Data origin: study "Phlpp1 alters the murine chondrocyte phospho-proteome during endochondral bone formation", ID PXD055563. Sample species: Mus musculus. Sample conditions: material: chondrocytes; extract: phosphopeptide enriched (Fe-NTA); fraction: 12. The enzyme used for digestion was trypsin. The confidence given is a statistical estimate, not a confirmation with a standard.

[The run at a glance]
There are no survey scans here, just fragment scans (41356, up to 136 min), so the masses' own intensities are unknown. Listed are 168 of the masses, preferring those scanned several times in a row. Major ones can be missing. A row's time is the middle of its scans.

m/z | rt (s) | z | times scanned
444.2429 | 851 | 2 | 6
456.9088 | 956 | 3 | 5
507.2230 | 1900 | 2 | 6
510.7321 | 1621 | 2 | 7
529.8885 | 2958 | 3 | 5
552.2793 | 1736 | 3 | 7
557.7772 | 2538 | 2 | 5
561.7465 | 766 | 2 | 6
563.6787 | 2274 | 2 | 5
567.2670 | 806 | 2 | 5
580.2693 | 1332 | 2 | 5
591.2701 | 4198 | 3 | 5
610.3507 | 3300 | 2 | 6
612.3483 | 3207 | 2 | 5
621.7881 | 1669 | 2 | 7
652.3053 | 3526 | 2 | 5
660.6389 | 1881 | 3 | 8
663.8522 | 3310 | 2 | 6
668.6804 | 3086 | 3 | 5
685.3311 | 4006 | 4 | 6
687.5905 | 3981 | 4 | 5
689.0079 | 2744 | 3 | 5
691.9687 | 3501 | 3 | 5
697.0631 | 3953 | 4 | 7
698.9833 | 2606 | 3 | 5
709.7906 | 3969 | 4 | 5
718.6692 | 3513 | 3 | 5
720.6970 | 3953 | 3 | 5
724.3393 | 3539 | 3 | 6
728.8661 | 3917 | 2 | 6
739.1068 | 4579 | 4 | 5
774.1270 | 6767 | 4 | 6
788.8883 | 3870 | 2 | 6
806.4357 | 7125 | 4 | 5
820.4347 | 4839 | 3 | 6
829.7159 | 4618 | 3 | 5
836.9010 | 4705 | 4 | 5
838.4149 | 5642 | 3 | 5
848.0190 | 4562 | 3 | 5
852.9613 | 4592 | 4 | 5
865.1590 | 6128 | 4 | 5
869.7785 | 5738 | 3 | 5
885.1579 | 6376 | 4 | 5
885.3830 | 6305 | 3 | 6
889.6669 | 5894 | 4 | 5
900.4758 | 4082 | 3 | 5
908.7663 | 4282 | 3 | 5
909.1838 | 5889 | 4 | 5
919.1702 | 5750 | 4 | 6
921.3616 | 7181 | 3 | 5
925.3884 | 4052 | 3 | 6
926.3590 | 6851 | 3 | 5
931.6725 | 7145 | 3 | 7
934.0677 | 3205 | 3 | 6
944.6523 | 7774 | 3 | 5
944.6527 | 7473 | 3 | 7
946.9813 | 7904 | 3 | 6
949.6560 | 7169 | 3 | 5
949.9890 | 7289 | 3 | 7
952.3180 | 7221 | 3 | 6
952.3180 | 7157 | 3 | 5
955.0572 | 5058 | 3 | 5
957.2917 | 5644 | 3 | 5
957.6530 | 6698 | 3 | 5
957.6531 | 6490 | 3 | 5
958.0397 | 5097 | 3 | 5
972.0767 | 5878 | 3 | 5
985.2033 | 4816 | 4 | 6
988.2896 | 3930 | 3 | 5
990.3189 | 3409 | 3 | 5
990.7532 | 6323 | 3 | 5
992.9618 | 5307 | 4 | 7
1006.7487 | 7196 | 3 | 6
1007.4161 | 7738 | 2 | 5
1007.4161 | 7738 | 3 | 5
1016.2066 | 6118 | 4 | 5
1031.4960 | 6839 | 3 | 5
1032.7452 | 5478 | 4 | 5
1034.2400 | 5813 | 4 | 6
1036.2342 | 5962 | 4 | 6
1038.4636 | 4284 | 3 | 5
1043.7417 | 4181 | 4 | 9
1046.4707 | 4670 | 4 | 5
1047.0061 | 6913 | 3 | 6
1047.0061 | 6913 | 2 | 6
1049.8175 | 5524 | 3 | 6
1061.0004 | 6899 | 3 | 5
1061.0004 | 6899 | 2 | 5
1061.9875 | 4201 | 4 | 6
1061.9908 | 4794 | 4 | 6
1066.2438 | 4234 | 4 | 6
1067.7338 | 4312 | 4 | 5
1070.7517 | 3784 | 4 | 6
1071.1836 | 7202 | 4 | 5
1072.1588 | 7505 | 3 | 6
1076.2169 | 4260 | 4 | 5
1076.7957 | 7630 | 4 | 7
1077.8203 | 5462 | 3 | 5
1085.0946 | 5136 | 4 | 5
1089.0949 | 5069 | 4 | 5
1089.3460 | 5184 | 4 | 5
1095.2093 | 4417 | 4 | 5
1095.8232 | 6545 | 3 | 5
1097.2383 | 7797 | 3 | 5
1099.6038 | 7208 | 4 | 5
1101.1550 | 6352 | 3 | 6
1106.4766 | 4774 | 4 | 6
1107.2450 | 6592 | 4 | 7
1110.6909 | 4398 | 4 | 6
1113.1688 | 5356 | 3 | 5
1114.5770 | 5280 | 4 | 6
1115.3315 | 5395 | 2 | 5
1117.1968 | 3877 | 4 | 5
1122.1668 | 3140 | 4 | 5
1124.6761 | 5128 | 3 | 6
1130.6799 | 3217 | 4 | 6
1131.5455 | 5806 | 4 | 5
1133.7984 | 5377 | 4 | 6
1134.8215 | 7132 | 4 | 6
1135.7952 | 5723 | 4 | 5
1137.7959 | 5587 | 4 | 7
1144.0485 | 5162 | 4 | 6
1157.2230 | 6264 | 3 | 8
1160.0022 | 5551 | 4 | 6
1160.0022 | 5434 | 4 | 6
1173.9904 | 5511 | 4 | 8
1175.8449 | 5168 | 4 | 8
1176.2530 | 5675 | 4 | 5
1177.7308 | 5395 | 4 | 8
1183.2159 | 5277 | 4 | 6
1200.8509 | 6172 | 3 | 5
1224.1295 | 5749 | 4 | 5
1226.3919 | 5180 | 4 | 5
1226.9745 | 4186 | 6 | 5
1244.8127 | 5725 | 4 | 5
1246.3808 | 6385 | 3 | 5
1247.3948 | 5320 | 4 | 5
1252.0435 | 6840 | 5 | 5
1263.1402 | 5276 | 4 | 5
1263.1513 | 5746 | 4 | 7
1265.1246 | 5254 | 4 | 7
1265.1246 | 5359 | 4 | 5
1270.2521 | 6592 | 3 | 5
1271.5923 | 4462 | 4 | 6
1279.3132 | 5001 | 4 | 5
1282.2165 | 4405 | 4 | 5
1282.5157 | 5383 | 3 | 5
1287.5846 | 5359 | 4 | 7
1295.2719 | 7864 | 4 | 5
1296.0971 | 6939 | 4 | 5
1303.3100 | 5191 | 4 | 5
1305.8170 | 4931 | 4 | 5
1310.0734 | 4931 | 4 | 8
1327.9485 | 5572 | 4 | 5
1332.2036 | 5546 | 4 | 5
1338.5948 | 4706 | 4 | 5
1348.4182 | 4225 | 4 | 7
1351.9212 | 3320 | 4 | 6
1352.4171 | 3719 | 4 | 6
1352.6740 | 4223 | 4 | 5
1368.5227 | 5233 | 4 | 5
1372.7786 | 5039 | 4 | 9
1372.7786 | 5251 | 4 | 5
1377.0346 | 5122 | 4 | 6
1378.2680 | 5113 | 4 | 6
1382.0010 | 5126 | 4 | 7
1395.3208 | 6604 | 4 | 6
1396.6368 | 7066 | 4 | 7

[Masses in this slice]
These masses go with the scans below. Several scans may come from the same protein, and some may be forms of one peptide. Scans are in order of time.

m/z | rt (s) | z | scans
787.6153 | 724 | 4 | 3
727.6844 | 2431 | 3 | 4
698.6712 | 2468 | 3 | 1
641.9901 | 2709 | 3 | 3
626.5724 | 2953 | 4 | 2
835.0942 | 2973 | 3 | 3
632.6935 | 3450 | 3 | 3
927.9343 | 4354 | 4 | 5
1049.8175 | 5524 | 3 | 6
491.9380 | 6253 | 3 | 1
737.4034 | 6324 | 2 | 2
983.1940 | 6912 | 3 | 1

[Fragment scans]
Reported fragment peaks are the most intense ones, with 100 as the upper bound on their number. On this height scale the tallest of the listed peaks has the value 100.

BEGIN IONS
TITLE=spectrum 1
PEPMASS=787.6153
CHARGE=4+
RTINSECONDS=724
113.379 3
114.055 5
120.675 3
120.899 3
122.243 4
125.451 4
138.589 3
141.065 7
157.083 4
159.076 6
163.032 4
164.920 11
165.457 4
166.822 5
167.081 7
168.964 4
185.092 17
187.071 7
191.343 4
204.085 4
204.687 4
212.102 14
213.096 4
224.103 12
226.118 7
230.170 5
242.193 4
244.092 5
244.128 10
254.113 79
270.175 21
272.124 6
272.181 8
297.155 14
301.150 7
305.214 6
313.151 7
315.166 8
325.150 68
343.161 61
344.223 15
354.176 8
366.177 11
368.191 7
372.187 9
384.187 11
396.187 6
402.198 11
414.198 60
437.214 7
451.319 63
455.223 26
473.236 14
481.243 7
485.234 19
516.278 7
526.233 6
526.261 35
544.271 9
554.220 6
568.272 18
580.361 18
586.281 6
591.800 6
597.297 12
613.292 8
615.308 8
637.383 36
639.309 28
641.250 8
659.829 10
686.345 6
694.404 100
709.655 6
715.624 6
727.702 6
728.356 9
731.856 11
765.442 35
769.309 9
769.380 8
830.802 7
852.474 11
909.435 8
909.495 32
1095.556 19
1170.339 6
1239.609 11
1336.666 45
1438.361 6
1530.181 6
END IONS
Top hit: (+42.01)-AASAAATAAASAATAASAASGS(+79.97)PGSGEGSAGGEK(+304.21) (confidence 55%); else (+42.01)-AASAAATAAAS(+79.97)AATAASAASGSPGSGEGSAGGEK(+304.21) (confidence 30%); else (+42.01)-AASAAATAAASAATAAS(+79.97)AASGSPGSGEGSAGGEK(+304.21) (confidence 5%); else (+42.01)-AASAAATAAASAAT(+79.97)AASAASGSPGSGEGSAGGEK(+304.21) (confidence 5%)
The site of the modification is ambiguous.
Source protein: Transcription intermediary factor 1-beta (Trim28, Q62318)
Ions assigned for the first candidate:
  451.32 y1
  580.36 y2
  637.38 y3
  694.40 y4
  765.44 y5
  852.47 y6
  909.50 y7
  1095.56 y9
  591.80 y10++
  1239.61 y11
  1336.67 y12
  114.06 b1
  185.09 b2
  272.12 b3
  343.16 b4
  414.20 b5
  485.23 b6
  586.28 b7
  728.36 b9
  659.83 y12-H2O++
  731.86 y14-H3PO4++
  167.08 b2-H2O
  254.11 b3-H2O
  325.15 b4-H2O
  396.19 b5-H2O
  568.27 b7-H2O
  639.31 b8-H2O
  244.13 a3
  315.17 a4
  141.07 AS-H2O internal
  159.08 AS internal
  187.07 GE internal
  244.09 GEG internal
  301.15 ASAA internal
  305.21 tag ion

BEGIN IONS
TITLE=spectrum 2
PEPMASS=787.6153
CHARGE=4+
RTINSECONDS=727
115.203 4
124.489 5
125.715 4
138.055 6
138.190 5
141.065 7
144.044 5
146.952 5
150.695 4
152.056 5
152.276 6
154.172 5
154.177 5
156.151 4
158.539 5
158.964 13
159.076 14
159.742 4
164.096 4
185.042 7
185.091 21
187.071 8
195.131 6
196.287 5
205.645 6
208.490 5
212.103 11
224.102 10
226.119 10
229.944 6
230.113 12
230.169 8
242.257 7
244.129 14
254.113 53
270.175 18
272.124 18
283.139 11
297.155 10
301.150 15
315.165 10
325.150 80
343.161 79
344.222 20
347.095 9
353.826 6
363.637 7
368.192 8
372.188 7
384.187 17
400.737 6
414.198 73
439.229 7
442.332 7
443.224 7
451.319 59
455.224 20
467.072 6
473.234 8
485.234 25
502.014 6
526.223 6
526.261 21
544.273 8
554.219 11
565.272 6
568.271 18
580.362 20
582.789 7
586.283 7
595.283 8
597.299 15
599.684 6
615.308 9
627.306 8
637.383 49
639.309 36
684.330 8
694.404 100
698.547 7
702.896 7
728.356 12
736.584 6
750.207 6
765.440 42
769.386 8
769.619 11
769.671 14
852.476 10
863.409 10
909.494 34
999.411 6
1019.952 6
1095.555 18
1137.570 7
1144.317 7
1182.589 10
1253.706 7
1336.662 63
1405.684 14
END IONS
Top hit: (+42.01)-AASAAATAAAS(+79.97)AATAASAASGSPGSGEGSAGGEK(+304.21) (confidence 40%); else (+42.01)-AASAAATAAASAATAASAASGS(+79.97)PGSGEGSAGGEK(+304.21) (confidence 30%); else (+42.01)-AASAAATAAASAATAAS(+79.97)AASGSPGSGEGSAGGEK(+304.21) (confidence 10%); else (+42.01)-AASAAATAAASAAT(+79.97)AASAASGSPGSGEGSAGGEK(+304.21) (confidence 10%)
The site of the modification is ambiguous.
Source protein: Transcription intermediary factor 1-beta (Trim28, Q62318)
Ions assigned for the first candidate:
  451.32 y1
  580.36 y2
  637.38 y3
  694.40 y4
  765.44 y5
  852.48 y6
  909.49 y7
  1095.56 y9
  1182.59 y10
  1336.66 y12
  185.09 b2
  272.12 b3
  343.16 b4
  414.20 b5
  485.23 b6
  586.28 b7
  728.36 b9
  582.79 y10-H2O++
  1405.68 y13-H2O
  254.11 b3-H2O
  325.15 b4-H2O
  568.27 b7-H2O
  639.31 b8-H2O
  244.13 a3
  315.17 a4
  141.07 AS-H2O internal
  159.08 AS internal
  187.07 GE internal
  212.10 ASA-H2O internal
  230.11 ASA internal
  301.15 ASAA internal

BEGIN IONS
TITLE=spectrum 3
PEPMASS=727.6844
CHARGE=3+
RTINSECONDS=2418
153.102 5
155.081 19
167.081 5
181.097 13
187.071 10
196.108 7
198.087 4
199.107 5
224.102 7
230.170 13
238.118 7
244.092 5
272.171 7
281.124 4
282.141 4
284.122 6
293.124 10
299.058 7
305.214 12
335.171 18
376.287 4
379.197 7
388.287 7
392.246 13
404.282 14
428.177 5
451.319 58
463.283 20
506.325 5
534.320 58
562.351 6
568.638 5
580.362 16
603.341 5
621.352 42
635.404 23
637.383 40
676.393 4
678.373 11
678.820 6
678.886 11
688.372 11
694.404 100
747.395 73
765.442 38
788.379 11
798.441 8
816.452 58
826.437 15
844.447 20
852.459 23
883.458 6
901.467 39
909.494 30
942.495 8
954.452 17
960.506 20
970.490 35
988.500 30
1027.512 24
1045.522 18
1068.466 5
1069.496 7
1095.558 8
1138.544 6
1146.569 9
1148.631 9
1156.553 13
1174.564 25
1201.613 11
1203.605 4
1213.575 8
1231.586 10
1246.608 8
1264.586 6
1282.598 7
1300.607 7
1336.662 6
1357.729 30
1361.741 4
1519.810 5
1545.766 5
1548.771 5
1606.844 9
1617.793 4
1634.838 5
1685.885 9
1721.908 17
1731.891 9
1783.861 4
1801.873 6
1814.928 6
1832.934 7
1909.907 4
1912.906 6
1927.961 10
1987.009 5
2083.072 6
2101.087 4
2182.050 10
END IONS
Top hit: (+304.21)-SAASGS(+79.97)PGSGEGSAGGEK(+304.21) (confidence 99%)
Source protein: Transcription intermediary factor 1-beta (Trim28, Q62318)
Ions assigned:
  451.32 y1
  580.36 y2
  637.38 y3
  694.40 y4
  765.44 y5
  909.49 y7
  1095.56 y9
  1336.66 y12
  392.25 b1
  463.28 b2
  534.32 b3
  621.35 b4
  678.37 b5
  562.35 y2-H2O
  676.39 y4-H2O
  603.34 b4-H2O
  747.40 b6-H3PO4
  844.45 b7-H3PO4
  901.47 b8-H3PO4
  988.50 b9-H3PO4
  1068.47 b9-H2O
  1045.52 b10-H3PO4
  1174.56 b11-H3PO4
  1231.59 b12-H3PO4
  506.33 a3
  155.08 PG internal
  187.07 GE internal
  244.09 GEG internal
  428.18 PGSGE internal
  305.21 tag ion

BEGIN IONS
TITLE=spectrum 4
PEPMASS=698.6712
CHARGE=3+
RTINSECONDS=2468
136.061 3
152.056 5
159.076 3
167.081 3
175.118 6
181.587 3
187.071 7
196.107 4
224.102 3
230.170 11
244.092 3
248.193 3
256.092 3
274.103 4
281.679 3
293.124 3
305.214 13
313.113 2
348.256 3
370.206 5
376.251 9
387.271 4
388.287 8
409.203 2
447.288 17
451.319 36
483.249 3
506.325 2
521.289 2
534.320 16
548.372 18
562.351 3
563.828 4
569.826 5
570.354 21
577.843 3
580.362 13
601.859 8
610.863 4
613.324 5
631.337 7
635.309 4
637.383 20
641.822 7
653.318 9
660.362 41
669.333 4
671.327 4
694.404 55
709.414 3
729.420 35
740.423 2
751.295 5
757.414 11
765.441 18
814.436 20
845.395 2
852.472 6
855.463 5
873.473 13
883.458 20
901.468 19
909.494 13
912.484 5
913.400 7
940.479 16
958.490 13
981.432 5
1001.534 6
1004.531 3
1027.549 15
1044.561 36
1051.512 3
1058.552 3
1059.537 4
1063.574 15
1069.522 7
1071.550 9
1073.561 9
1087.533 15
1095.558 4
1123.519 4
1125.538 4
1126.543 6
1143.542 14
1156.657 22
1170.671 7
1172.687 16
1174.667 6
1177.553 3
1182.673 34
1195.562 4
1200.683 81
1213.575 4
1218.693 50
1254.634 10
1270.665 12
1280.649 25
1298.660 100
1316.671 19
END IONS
Compared with scan 3, the neutral mass is about 87.04 Da lighter. Recurring here: scan 3's y1, y2, y3, y4, y5, y7 and y9. Shifted by that mass: scan 3's b2 to 376.25 (b1 here), b3 to 447.29 (b2 here), b4 to 534.32 (b3 here).
Top hit: (+304.21)-AASGS(+79.97)PGSGEGSAGGEK(+304.21) (confidence 99%)
Source protein: Transcription intermediary factor 1-beta (Trim28, Q62318)
Ions assigned:
  451.32 y1
  580.36 y2
  637.38 y3
  694.40 y4
  765.44 y5
  852.47 y6
  909.49 y7
  1095.56 y9
  376.25 b1
  447.29 b2
  534.32 b3
  562.35 y2-H2O
  281.68 y2-H2O++
  660.36 b5-H3PO4
  757.41 b6-H3PO4
  814.44 b7-H3PO4
  901.47 b8-H3PO4
  981.43 b8-H2O
  958.49 b9-H3PO4
  1087.53 b10-H3PO4
  348.26 a1
  506.33 a3
  244.09 GEG internal
  256.09 SGE-H2O internal
  274.10 SGE internal
  305.21 tag ion

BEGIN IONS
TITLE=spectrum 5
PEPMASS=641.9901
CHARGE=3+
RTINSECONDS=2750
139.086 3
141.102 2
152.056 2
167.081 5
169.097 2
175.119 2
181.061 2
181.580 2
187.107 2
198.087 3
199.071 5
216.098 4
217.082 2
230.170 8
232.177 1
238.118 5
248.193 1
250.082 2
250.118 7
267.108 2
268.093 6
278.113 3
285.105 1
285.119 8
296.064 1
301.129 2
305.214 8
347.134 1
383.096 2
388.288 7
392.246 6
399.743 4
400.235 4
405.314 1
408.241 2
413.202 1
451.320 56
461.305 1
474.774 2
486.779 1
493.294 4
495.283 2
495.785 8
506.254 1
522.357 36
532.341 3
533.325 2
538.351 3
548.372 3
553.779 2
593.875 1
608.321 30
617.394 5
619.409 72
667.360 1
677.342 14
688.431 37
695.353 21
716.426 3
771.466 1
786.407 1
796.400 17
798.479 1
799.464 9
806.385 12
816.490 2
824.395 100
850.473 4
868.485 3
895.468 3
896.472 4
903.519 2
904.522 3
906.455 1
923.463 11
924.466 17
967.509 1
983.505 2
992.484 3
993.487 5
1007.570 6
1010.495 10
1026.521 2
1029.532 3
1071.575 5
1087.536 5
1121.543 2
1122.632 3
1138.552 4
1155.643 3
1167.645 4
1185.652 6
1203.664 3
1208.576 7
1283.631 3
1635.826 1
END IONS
Top hit: (+304.21)-STDSEVSQS(+79.97)PAK(+304.21) (confidence 99%)
Source protein: CCR4-NOT transcription complex subunit 3 (Cnot3, Q8K0V4)
Ions assigned:
  451.32 y1
  522.36 y2
  619.41 y3
  786.41 y4
  392.25 b1
  493.29 b2
  608.32 b3
  695.35 b4
  824.40 b5
  923.46 b6
  1010.50 b7
  1138.55 b8
  688.43 y4-H3PO4
  816.49 y5-H3PO4
  903.52 y6-H3PO4
  677.34 b4-H2O
  806.39 b5-H2O
  992.48 b7-H2O
  667.36 a4
  796.40 a5
  895.47 a6
  141.10 PA-CO internal
  169.10 PA internal
  187.11 VS internal
  198.09 SQ-H2O internal
  199.07 TD-H2O internal
  216.10 SQ internal
  217.08 TD internal
  296.06 QS(+79.97) internal
  383.10 SQS(+79.97) internal
  305.21 tag ion

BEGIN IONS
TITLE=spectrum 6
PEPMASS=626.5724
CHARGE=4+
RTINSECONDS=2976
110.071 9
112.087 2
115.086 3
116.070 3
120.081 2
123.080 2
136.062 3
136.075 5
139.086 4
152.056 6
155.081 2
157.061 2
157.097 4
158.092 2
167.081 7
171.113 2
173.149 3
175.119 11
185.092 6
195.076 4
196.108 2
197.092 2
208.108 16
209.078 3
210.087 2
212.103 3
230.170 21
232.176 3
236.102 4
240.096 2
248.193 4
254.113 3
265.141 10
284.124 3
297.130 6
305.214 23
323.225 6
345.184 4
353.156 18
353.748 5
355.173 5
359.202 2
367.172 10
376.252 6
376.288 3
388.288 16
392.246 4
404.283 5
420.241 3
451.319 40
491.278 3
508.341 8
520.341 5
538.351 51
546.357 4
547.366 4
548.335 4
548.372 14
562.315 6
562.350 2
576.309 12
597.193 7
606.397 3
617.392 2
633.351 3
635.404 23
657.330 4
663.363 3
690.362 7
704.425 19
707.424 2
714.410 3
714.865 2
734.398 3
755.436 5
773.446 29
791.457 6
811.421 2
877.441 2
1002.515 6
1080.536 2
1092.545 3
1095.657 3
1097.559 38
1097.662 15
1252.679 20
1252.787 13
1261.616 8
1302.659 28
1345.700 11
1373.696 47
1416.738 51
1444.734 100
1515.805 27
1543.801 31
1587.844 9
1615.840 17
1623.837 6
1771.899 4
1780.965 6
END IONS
Top hit: (+304.21)-GEATAERPGEAAVASS(+79.97)PSK(+304.21) (confidence 95%); else (+304.21)-GEATAERPGEAAVAS(+79.97)SPSK(+304.21) (confidence 5%)
The site of the modification is ambiguous.
Source protein: Myristoylated alanine-rich C-kinase substrate (Marcks, P26645)
Ions assigned for the first candidate:
  451.32 y1
  538.35 y2
  635.40 y3
  491.28 b2
  562.32 b3
  663.36 b4
  734.40 b5
  1302.66 b10
  1373.70 b11
  1444.73 b12
  1543.80 b13
  520.34 y2-H2O
  617.39 y3-H2O
  704.43 y4-H3PO4
  791.46 y5-H3PO4
  1002.52 b7-NH3
  1345.70 a11
  1416.74 a12
  1515.81 a13
  284.12 PGE internal
  112.09 imm. R-NH3
  305.21 tag ion

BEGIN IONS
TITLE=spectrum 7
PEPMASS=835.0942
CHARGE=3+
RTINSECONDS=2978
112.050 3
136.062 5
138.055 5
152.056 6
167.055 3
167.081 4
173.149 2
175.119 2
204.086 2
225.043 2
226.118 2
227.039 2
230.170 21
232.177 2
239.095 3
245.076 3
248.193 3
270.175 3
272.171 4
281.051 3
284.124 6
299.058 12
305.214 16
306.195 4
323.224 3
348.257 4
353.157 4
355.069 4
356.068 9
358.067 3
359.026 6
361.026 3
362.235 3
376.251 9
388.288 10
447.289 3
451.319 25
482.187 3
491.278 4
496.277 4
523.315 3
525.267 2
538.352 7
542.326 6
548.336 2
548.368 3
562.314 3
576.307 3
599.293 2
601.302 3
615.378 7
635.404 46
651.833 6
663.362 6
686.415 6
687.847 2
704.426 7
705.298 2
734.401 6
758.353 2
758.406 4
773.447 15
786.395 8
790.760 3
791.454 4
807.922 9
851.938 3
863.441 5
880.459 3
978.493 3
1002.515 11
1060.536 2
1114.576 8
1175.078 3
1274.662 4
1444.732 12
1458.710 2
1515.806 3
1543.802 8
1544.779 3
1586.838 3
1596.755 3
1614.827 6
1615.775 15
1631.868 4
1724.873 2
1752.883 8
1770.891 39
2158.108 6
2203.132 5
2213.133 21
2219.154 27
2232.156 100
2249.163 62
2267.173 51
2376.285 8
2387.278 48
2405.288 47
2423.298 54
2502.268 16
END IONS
Same neutral mass as scan 6, at another charge and at about the same time. The peaks in common include scan 6's b3, b4, b5, b12, b13, y1, y2 and y3.
Top hit: (+304.21)-GEATAERPGEAAVASS(+79.97)PSK(+304.21) (confidence 95%)
Source protein: Myristoylated alanine-rich C-kinase substrate (Marcks, P26645)
Ions assigned:
  451.32 y1
  538.35 y2
  635.40 y3
  362.24 b1
  491.28 b2
  562.31 b3
  663.36 b4
  734.40 b5
  863.44 b6
  651.83 b10++
  1444.73 b12
  1543.80 b13
  1614.83 b14
  807.92 b14++
  704.43 y4-H3PO4
  791.45 y5-H3PO4
  1002.52 b7-NH3
  1770.89 b16-H3PO4
  1515.81 a13
  1586.84 a14
  284.12 PGE internal
  525.27 PGEAAV internal
  305.21 tag ion

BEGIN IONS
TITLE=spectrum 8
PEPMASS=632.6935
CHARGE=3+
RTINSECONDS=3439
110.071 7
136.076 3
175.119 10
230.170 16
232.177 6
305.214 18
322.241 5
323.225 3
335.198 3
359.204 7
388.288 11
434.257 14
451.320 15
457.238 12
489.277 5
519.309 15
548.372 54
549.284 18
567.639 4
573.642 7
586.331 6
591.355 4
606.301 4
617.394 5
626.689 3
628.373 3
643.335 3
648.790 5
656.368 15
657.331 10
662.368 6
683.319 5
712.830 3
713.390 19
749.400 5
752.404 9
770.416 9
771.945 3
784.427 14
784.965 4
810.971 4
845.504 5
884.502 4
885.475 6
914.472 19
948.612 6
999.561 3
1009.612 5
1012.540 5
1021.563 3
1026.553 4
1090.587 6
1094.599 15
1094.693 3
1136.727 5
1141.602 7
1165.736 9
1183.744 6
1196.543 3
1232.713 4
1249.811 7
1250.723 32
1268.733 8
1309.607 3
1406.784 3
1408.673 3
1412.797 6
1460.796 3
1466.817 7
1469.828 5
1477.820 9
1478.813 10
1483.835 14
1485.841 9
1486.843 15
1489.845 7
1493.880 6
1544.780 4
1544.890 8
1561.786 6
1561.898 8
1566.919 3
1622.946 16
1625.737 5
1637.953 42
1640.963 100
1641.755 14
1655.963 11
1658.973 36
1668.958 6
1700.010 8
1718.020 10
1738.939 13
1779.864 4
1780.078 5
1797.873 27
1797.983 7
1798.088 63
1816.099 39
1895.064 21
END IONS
Top hit: (+304.21)-EDLSK(+304.21)S(+79.97)PK(+304.21) (confidence 99%)
Source protein: Rho guanine nucleotide exchange factor 7 (Arhgef7, Q9ES28)
Ions assigned:
  451.32 y1
  548.37 y2
  434.26 b1
  549.28 b2
  662.37 b3
  749.40 b4
  591.36 b5++
  617.39 y3-H3PO4
  1136.73 y5-H3PO4
  1249.81 y6-H3PO4
  1250.72 b6-H3PO4
  626.69 precursor-H2O+++
  305.21 tag ion

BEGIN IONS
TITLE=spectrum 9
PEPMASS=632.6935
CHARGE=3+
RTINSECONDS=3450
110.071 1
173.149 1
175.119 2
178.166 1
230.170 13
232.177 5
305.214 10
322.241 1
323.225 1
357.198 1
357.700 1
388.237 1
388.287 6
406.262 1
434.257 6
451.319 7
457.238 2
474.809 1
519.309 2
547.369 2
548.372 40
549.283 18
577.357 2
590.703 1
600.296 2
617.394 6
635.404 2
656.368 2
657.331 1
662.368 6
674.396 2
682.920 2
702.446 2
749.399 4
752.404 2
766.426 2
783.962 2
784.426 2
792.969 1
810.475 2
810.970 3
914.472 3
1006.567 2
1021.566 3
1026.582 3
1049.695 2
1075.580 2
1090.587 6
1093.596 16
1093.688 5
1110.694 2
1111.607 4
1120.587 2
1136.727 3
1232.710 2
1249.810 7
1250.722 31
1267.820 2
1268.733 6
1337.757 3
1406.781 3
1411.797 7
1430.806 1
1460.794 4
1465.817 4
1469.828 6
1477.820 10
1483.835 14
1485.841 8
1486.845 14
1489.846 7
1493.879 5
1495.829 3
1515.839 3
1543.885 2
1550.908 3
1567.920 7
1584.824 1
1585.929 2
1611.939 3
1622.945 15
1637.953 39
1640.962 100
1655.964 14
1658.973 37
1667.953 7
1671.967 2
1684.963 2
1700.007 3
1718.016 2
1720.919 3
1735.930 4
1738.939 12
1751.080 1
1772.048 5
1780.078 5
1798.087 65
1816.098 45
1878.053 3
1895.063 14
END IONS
Same precursor as scan 8 and at about the same time. The peaks in common include that scan's b1, b2, b3, b4, y1 and y2.
Top hit: (+304.21)-EDLSK(+304.21)S(+79.97)PK(+304.21) (confidence 90%); else (+304.21)-EDLS(+79.97)K(+304.21)SPK(+304.21) (confidence 5%)
The site of the modification is ambiguous.
Source protein: Rho guanine nucleotide exchange factor 7 (Arhgef7, Q9ES28)
Ions assigned for the first candidate:
  451.32 y1
  548.37 y2
  674.40 y6++
  434.26 b1
  549.28 b2
  662.37 b3
  749.40 b4
  617.39 y3-H3PO4
  1049.70 y4-H3PO4
  1136.73 y5-H3PO4
  1249.81 y6-H3PO4
  682.92 y7-H3PO4++
  1250.72 b6-H3PO4
  406.26 a1
  305.21 tag ion

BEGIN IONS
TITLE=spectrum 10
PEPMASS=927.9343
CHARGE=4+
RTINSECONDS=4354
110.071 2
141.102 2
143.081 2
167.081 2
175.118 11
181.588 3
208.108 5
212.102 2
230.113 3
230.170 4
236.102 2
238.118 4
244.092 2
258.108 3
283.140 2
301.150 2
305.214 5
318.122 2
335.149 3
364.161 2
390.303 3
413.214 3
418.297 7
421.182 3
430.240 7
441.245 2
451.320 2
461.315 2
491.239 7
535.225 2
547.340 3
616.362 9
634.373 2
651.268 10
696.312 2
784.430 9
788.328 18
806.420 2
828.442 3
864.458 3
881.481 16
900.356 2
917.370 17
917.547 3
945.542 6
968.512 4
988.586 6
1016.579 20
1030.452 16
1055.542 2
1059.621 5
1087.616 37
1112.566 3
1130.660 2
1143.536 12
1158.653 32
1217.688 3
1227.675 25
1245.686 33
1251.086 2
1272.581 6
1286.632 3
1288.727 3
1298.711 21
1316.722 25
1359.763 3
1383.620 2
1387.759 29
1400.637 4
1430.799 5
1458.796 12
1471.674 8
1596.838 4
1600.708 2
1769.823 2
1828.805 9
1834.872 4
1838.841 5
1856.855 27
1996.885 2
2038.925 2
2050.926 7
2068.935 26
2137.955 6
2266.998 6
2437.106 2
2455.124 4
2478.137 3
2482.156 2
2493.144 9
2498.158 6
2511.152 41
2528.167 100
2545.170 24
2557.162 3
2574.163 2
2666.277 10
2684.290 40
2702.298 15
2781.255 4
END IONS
Top hit: (+304.21)-RPAASSAAAASAAASS(+79.97)PAGGGGEAQELLEHC(+57.02)GVC(+57.02)R (confidence 75%); else (+304.21)-RPAASSAAAASAAAS(+79.97)SPAGGGGEAQELLEHC(+57.02)GVC(+57.02)R (confidence 20%)
The site of the modification is ambiguous.
Source protein: Transcription intermediary factor 1-beta (Trim28, Q62318)
Ions assigned for the first candidate:
  175.12 y1
  335.15 y2
  491.24 y4
  651.27 y5
  788.33 y6
  917.37 y7
  1030.45 y8
  1143.54 y9
  1272.58 y10
  1400.64 y11
  1471.67 y12
  1600.71 y13
  1828.81 y17
  1996.89 y19
  461.32 b1
  945.54 b7
  1016.58 b8
  1087.62 b9
  1158.65 b10
  1245.69 b11
  1316.72 b12
  1387.76 b13
  1458.80 b14
  318.12 y2-NH3
  1383.62 y11-NH3
  1227.68 b11-H2O
  1298.71 b12-H2O
  917.55 a7
  988.59 a8
  1059.62 a9
  1130.66 a10
  1217.69 a11
  1288.73 a12
  1359.76 a13
  1430.80 a14
  143.08 AA internal
  212.10 AAS-H2O internal
  230.11 AAS internal
  244.09 GGE internal
  258.11 QE internal
  283.14 PAGG internal
  301.15 SAAA internal
  110.07 imm. H
  305.21 tag ion

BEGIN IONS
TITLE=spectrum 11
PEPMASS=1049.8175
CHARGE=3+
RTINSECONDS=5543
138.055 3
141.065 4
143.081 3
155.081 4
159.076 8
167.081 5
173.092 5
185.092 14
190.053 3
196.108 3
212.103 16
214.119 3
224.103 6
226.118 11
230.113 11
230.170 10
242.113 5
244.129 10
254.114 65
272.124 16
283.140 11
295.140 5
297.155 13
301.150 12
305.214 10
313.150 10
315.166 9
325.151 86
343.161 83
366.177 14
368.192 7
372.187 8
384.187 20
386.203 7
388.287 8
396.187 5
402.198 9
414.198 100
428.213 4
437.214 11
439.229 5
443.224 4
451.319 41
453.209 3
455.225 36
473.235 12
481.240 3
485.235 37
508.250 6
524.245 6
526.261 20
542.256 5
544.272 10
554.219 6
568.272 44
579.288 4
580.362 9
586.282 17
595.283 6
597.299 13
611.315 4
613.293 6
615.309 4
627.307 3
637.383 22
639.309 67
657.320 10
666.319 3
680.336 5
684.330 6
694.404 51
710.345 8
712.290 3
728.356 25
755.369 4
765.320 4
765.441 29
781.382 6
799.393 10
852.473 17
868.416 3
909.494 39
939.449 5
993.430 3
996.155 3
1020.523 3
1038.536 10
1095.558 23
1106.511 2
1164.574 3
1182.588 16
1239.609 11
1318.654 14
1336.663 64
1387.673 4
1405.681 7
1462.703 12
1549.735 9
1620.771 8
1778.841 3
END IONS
Against scan 3, the neutral mass is about 966.40 Da heavier. Recurring here: scan 3's y1, y2, y3, y4, y5, y7, y9 and y12.
Top hit: (+42.01)-AASAAATAAASAATAASAASGS(+79.97)PGSGEGSAGGEK(+304.21) (confidence 75%); else (+42.01)-AASAAATAAAS(+79.97)AATAASAASGSPGSGEGSAGGEK(+304.21) (confidence 15%)
The site of the modification is ambiguous.
Source protein: Transcription intermediary factor 1-beta (Trim28, Q62318)
Ions assigned for the first candidate:
  451.32 y1
  580.36 y2
  637.38 y3
  694.40 y4
  765.44 y5
  852.47 y6
  909.49 y7
  1038.54 y8
  1095.56 y9
  1182.59 y10
  1239.61 y11
  1336.66 y12
  185.09 b2
  272.12 b3
  343.16 b4
  414.20 b5
  485.24 b6
  586.28 b7
  657.32 b8
  728.36 b9
  799.39 b10
  1020.52 y8-H2O
  1164.57 y10-H2O
  1318.65 y12-H2O
  1405.68 y13-H3PO4
  1462.70 y14-H3PO4
  1549.74 y15-H3PO4
  1620.77 y16-H3PO4
  1778.84 y18-H3PO4
  167.08 b2-H2O
  254.11 b3-H2O
  325.15 b4-H2O
  396.19 b5-H2O
  568.27 b7-H2O
  639.31 b8-H2O
  710.35 b9-H2O
  781.38 b10-H2O
  868.42 b11-H2O
  939.45 b12-H2O
  244.13 a3
  315.17 a4
  386.20 a5
  141.07 AS-H2O internal
  143.08 AA internal
  155.08 PG internal
  159.08 AS internal
  173.09 AT internal
  212.10 ASA-H2O internal
  214.12 AAA internal
  224.10 PGS-H2O internal
  230.11 ASA internal
  242.11 PGS internal
  301.15 ASAA internal
  305.21 tag ion

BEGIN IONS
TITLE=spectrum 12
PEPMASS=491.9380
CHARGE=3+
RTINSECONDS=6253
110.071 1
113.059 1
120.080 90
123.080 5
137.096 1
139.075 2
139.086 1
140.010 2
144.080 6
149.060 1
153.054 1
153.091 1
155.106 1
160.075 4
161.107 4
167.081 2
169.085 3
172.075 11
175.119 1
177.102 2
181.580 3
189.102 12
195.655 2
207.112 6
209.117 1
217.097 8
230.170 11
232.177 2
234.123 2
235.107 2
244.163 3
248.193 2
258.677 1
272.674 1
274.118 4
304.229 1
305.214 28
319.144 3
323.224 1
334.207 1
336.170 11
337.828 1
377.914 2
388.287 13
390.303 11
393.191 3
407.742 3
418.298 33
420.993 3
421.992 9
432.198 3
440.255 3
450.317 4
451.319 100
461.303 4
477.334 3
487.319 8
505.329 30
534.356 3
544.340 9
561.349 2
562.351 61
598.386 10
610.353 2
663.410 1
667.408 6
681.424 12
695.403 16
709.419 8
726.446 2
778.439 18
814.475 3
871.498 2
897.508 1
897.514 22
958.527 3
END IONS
Top hit: (+304.21)-LSGFS(+79.97)FK(+304.21) (confidence 99%)
Source protein: Myristoylated alanine-rich C-kinase substrate (Marcks, P26645)
Ions assigned:
  451.32 y1
  598.39 y2
  418.30 b1
  505.33 b2
  562.35 b3
  709.42 b4
  667.41 y3-H3PO4
  334.21 y3-H3PO4++
  814.48 y4-H3PO4
  407.74 y4-H3PO4++
  871.50 y5-H3PO4
  958.53 y6-H3PO4
  487.32 b2-H2O
  544.34 b3-H2O
  778.44 b5-H3PO4
  390.30 a1
  477.33 a2
  534.36 a3
  681.42 a4
  120.08 imm. F
  305.21 tag ion

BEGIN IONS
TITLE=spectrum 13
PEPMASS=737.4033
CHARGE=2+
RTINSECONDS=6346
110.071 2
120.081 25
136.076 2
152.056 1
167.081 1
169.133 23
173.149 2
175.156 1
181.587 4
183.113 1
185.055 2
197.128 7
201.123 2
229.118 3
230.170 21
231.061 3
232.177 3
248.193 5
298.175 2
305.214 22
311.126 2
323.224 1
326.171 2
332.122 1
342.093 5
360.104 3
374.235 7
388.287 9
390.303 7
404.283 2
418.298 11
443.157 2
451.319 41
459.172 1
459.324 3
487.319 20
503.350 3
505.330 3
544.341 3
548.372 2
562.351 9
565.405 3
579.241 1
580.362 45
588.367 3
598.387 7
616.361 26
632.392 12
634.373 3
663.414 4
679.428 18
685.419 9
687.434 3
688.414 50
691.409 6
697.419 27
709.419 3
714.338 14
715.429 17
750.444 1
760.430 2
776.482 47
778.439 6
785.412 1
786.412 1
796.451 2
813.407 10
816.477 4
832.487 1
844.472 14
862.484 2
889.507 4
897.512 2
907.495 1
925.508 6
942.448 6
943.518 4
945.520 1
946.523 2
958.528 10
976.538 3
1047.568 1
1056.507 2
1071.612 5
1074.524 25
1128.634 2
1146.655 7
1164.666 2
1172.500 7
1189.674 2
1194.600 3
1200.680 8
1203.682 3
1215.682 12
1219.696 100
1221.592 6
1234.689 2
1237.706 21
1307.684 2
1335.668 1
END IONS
Same neutral mass as scan 12, at another charge, but 2 min later. A modification may sit on another residue here, which would move the fragments between the two sites. The peaks in common include scan 12's b1, y1 and y2.
Top hit: (+304.21)-LS(+79.97)GFSFK(+304.21) (confidence 99%)
Source protein: Myristoylated alanine-rich C-kinase substrate (Marcks, P26645)
Ions assigned:
  451.32 y1
  598.39 y2
  685.42 y3
  832.49 y4
  889.51 y5
  1056.51 y6
  418.30 b1
  958.53 y6-H3PO4
  487.32 b2-H3PO4
  544.34 b3-H3PO4
  691.41 b4-H3PO4
  778.44 b5-H3PO4
  925.51 b6-H3PO4
  390.30 a1
  688.41 precursor-H3PO4++
  120.08 imm. F
  305.21 tag ion

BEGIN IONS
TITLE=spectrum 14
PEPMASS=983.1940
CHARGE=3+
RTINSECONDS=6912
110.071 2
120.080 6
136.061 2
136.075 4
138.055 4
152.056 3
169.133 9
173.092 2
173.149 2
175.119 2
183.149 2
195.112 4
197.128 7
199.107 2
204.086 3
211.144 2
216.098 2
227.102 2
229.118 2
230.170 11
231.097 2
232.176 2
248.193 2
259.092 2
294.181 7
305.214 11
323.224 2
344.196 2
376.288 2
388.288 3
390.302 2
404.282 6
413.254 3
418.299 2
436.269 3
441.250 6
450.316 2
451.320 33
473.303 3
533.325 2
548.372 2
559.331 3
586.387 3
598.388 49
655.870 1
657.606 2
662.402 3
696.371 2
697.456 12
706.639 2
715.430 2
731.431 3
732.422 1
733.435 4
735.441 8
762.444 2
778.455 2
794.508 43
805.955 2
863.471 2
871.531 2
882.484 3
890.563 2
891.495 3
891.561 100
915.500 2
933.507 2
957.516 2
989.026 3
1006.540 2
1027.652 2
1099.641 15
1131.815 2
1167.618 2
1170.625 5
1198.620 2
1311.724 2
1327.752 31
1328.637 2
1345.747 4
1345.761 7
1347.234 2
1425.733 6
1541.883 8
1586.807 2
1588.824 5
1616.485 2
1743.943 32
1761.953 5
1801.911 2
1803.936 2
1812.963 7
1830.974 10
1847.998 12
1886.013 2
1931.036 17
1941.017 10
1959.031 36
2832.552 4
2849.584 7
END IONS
Top hit: (+304.21)-VS(+79.97)LERLDLDLTSDSQPPVFK(+304.21) (confidence 85%); else (+304.21)-VSLERLDLDLTSDS(+79.97)QPPVFK(+304.21) (confidence 10%)
The site of the modification is ambiguous.
Source protein: Transcription intermediary factor 1-beta (Trim28, Q62318)
Ions assigned for the first candidate:
  451.32 y1
  598.39 y2
  697.46 y3
  794.51 y4
  891.56 y5
  404.28 b1
  1425.73 b9
  696.37 y10-H2O++
  473.30 b2-H3PO4
  586.39 b3-H3PO4
  715.43 b4-H3PO4
  871.53 b5-H3PO4
  436.27 b5-H3PO4++
  1099.64 b7-H3PO4
  1327.75 b9-H3PO4
  1541.88 b11-H3PO4
  1743.94 b13-H3PO4
  1830.97 b14-H3PO4
  1959.03 b15-H3PO4
  376.29 a1
  169.13 PV-CO internal
  195.11 PP internal
  197.13 PV internal
  216.10 SQ internal
  229.12 LD internal
  294.18 PPV internal
  344.20 PVF internal
  441.25 PPVF internal
  120.08 imm. F
  305.21 tag ion

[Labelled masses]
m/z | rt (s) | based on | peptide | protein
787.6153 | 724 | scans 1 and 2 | (+42.01)-AASAAATAAASAATAASAASGS(+79.97)PGSGEGSAGGEK(+304.21) (site uncertain) | Trim28
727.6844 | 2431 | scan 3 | (+304.21)-SAASGS(+79.97)PGSGEGSAGGEK(+304.21) | Trim28
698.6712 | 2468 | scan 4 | (+304.21)-AASGS(+79.97)PGSGEGSAGGEK(+304.21) | Trim28
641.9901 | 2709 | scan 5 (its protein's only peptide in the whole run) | (+304.21)-STDSEVSQS(+79.97)PAK(+304.21) | Cnot3 (rests on one peptide)
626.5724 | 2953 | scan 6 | (+304.21)-GEATAERPGEAAVASS(+79.97)PSK(+304.21) (site uncertain) | Marcks
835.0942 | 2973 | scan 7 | (+304.21)-GEATAERPGEAAVASS(+79.97)PSK(+304.21) | Marcks
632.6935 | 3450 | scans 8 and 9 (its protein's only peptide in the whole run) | (+304.21)-EDLSK(+304.21)S(+79.97)PK(+304.21) | Arhgef7 (rests on one peptide)
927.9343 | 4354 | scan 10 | (+304.21)-RPAASSAAAASAAASS(+79.97)PAGGGGEAQELLEHC(+57.02)GVC(+57.02)R (site uncertain) | Trim28
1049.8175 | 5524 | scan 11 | (+42.01)-AASAAATAAASAATAASAASGS(+79.97)PGSGEGSAGGEK(+304.21) (site uncertain) | Trim28
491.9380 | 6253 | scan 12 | (+304.21)-LSGFS(+79.97)FK(+304.21) | Marcks
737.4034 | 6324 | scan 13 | (+304.21)-LS(+79.97)GFSFK(+304.21) | Marcks
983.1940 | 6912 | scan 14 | (+304.21)-VS(+79.97)LERLDLDLTSDSQPPVFK(+304.21) (site uncertain) | Trim28

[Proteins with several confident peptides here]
- Scans 1, 2, 3, 4, 10, 11 and 14: 5 peptides of Transcription intermediary factor 1-beta (Trim28, Q62318). These scans cover residues 2-70 and 488-507 of its 834 residues.
- Scans 6, 7, 12 and 13: 2 peptides of Myristoylated alanine-rich C-kinase substrate (Marcks, P26645). These scans cover residues 12-30 and 159-165 of its 309 residues.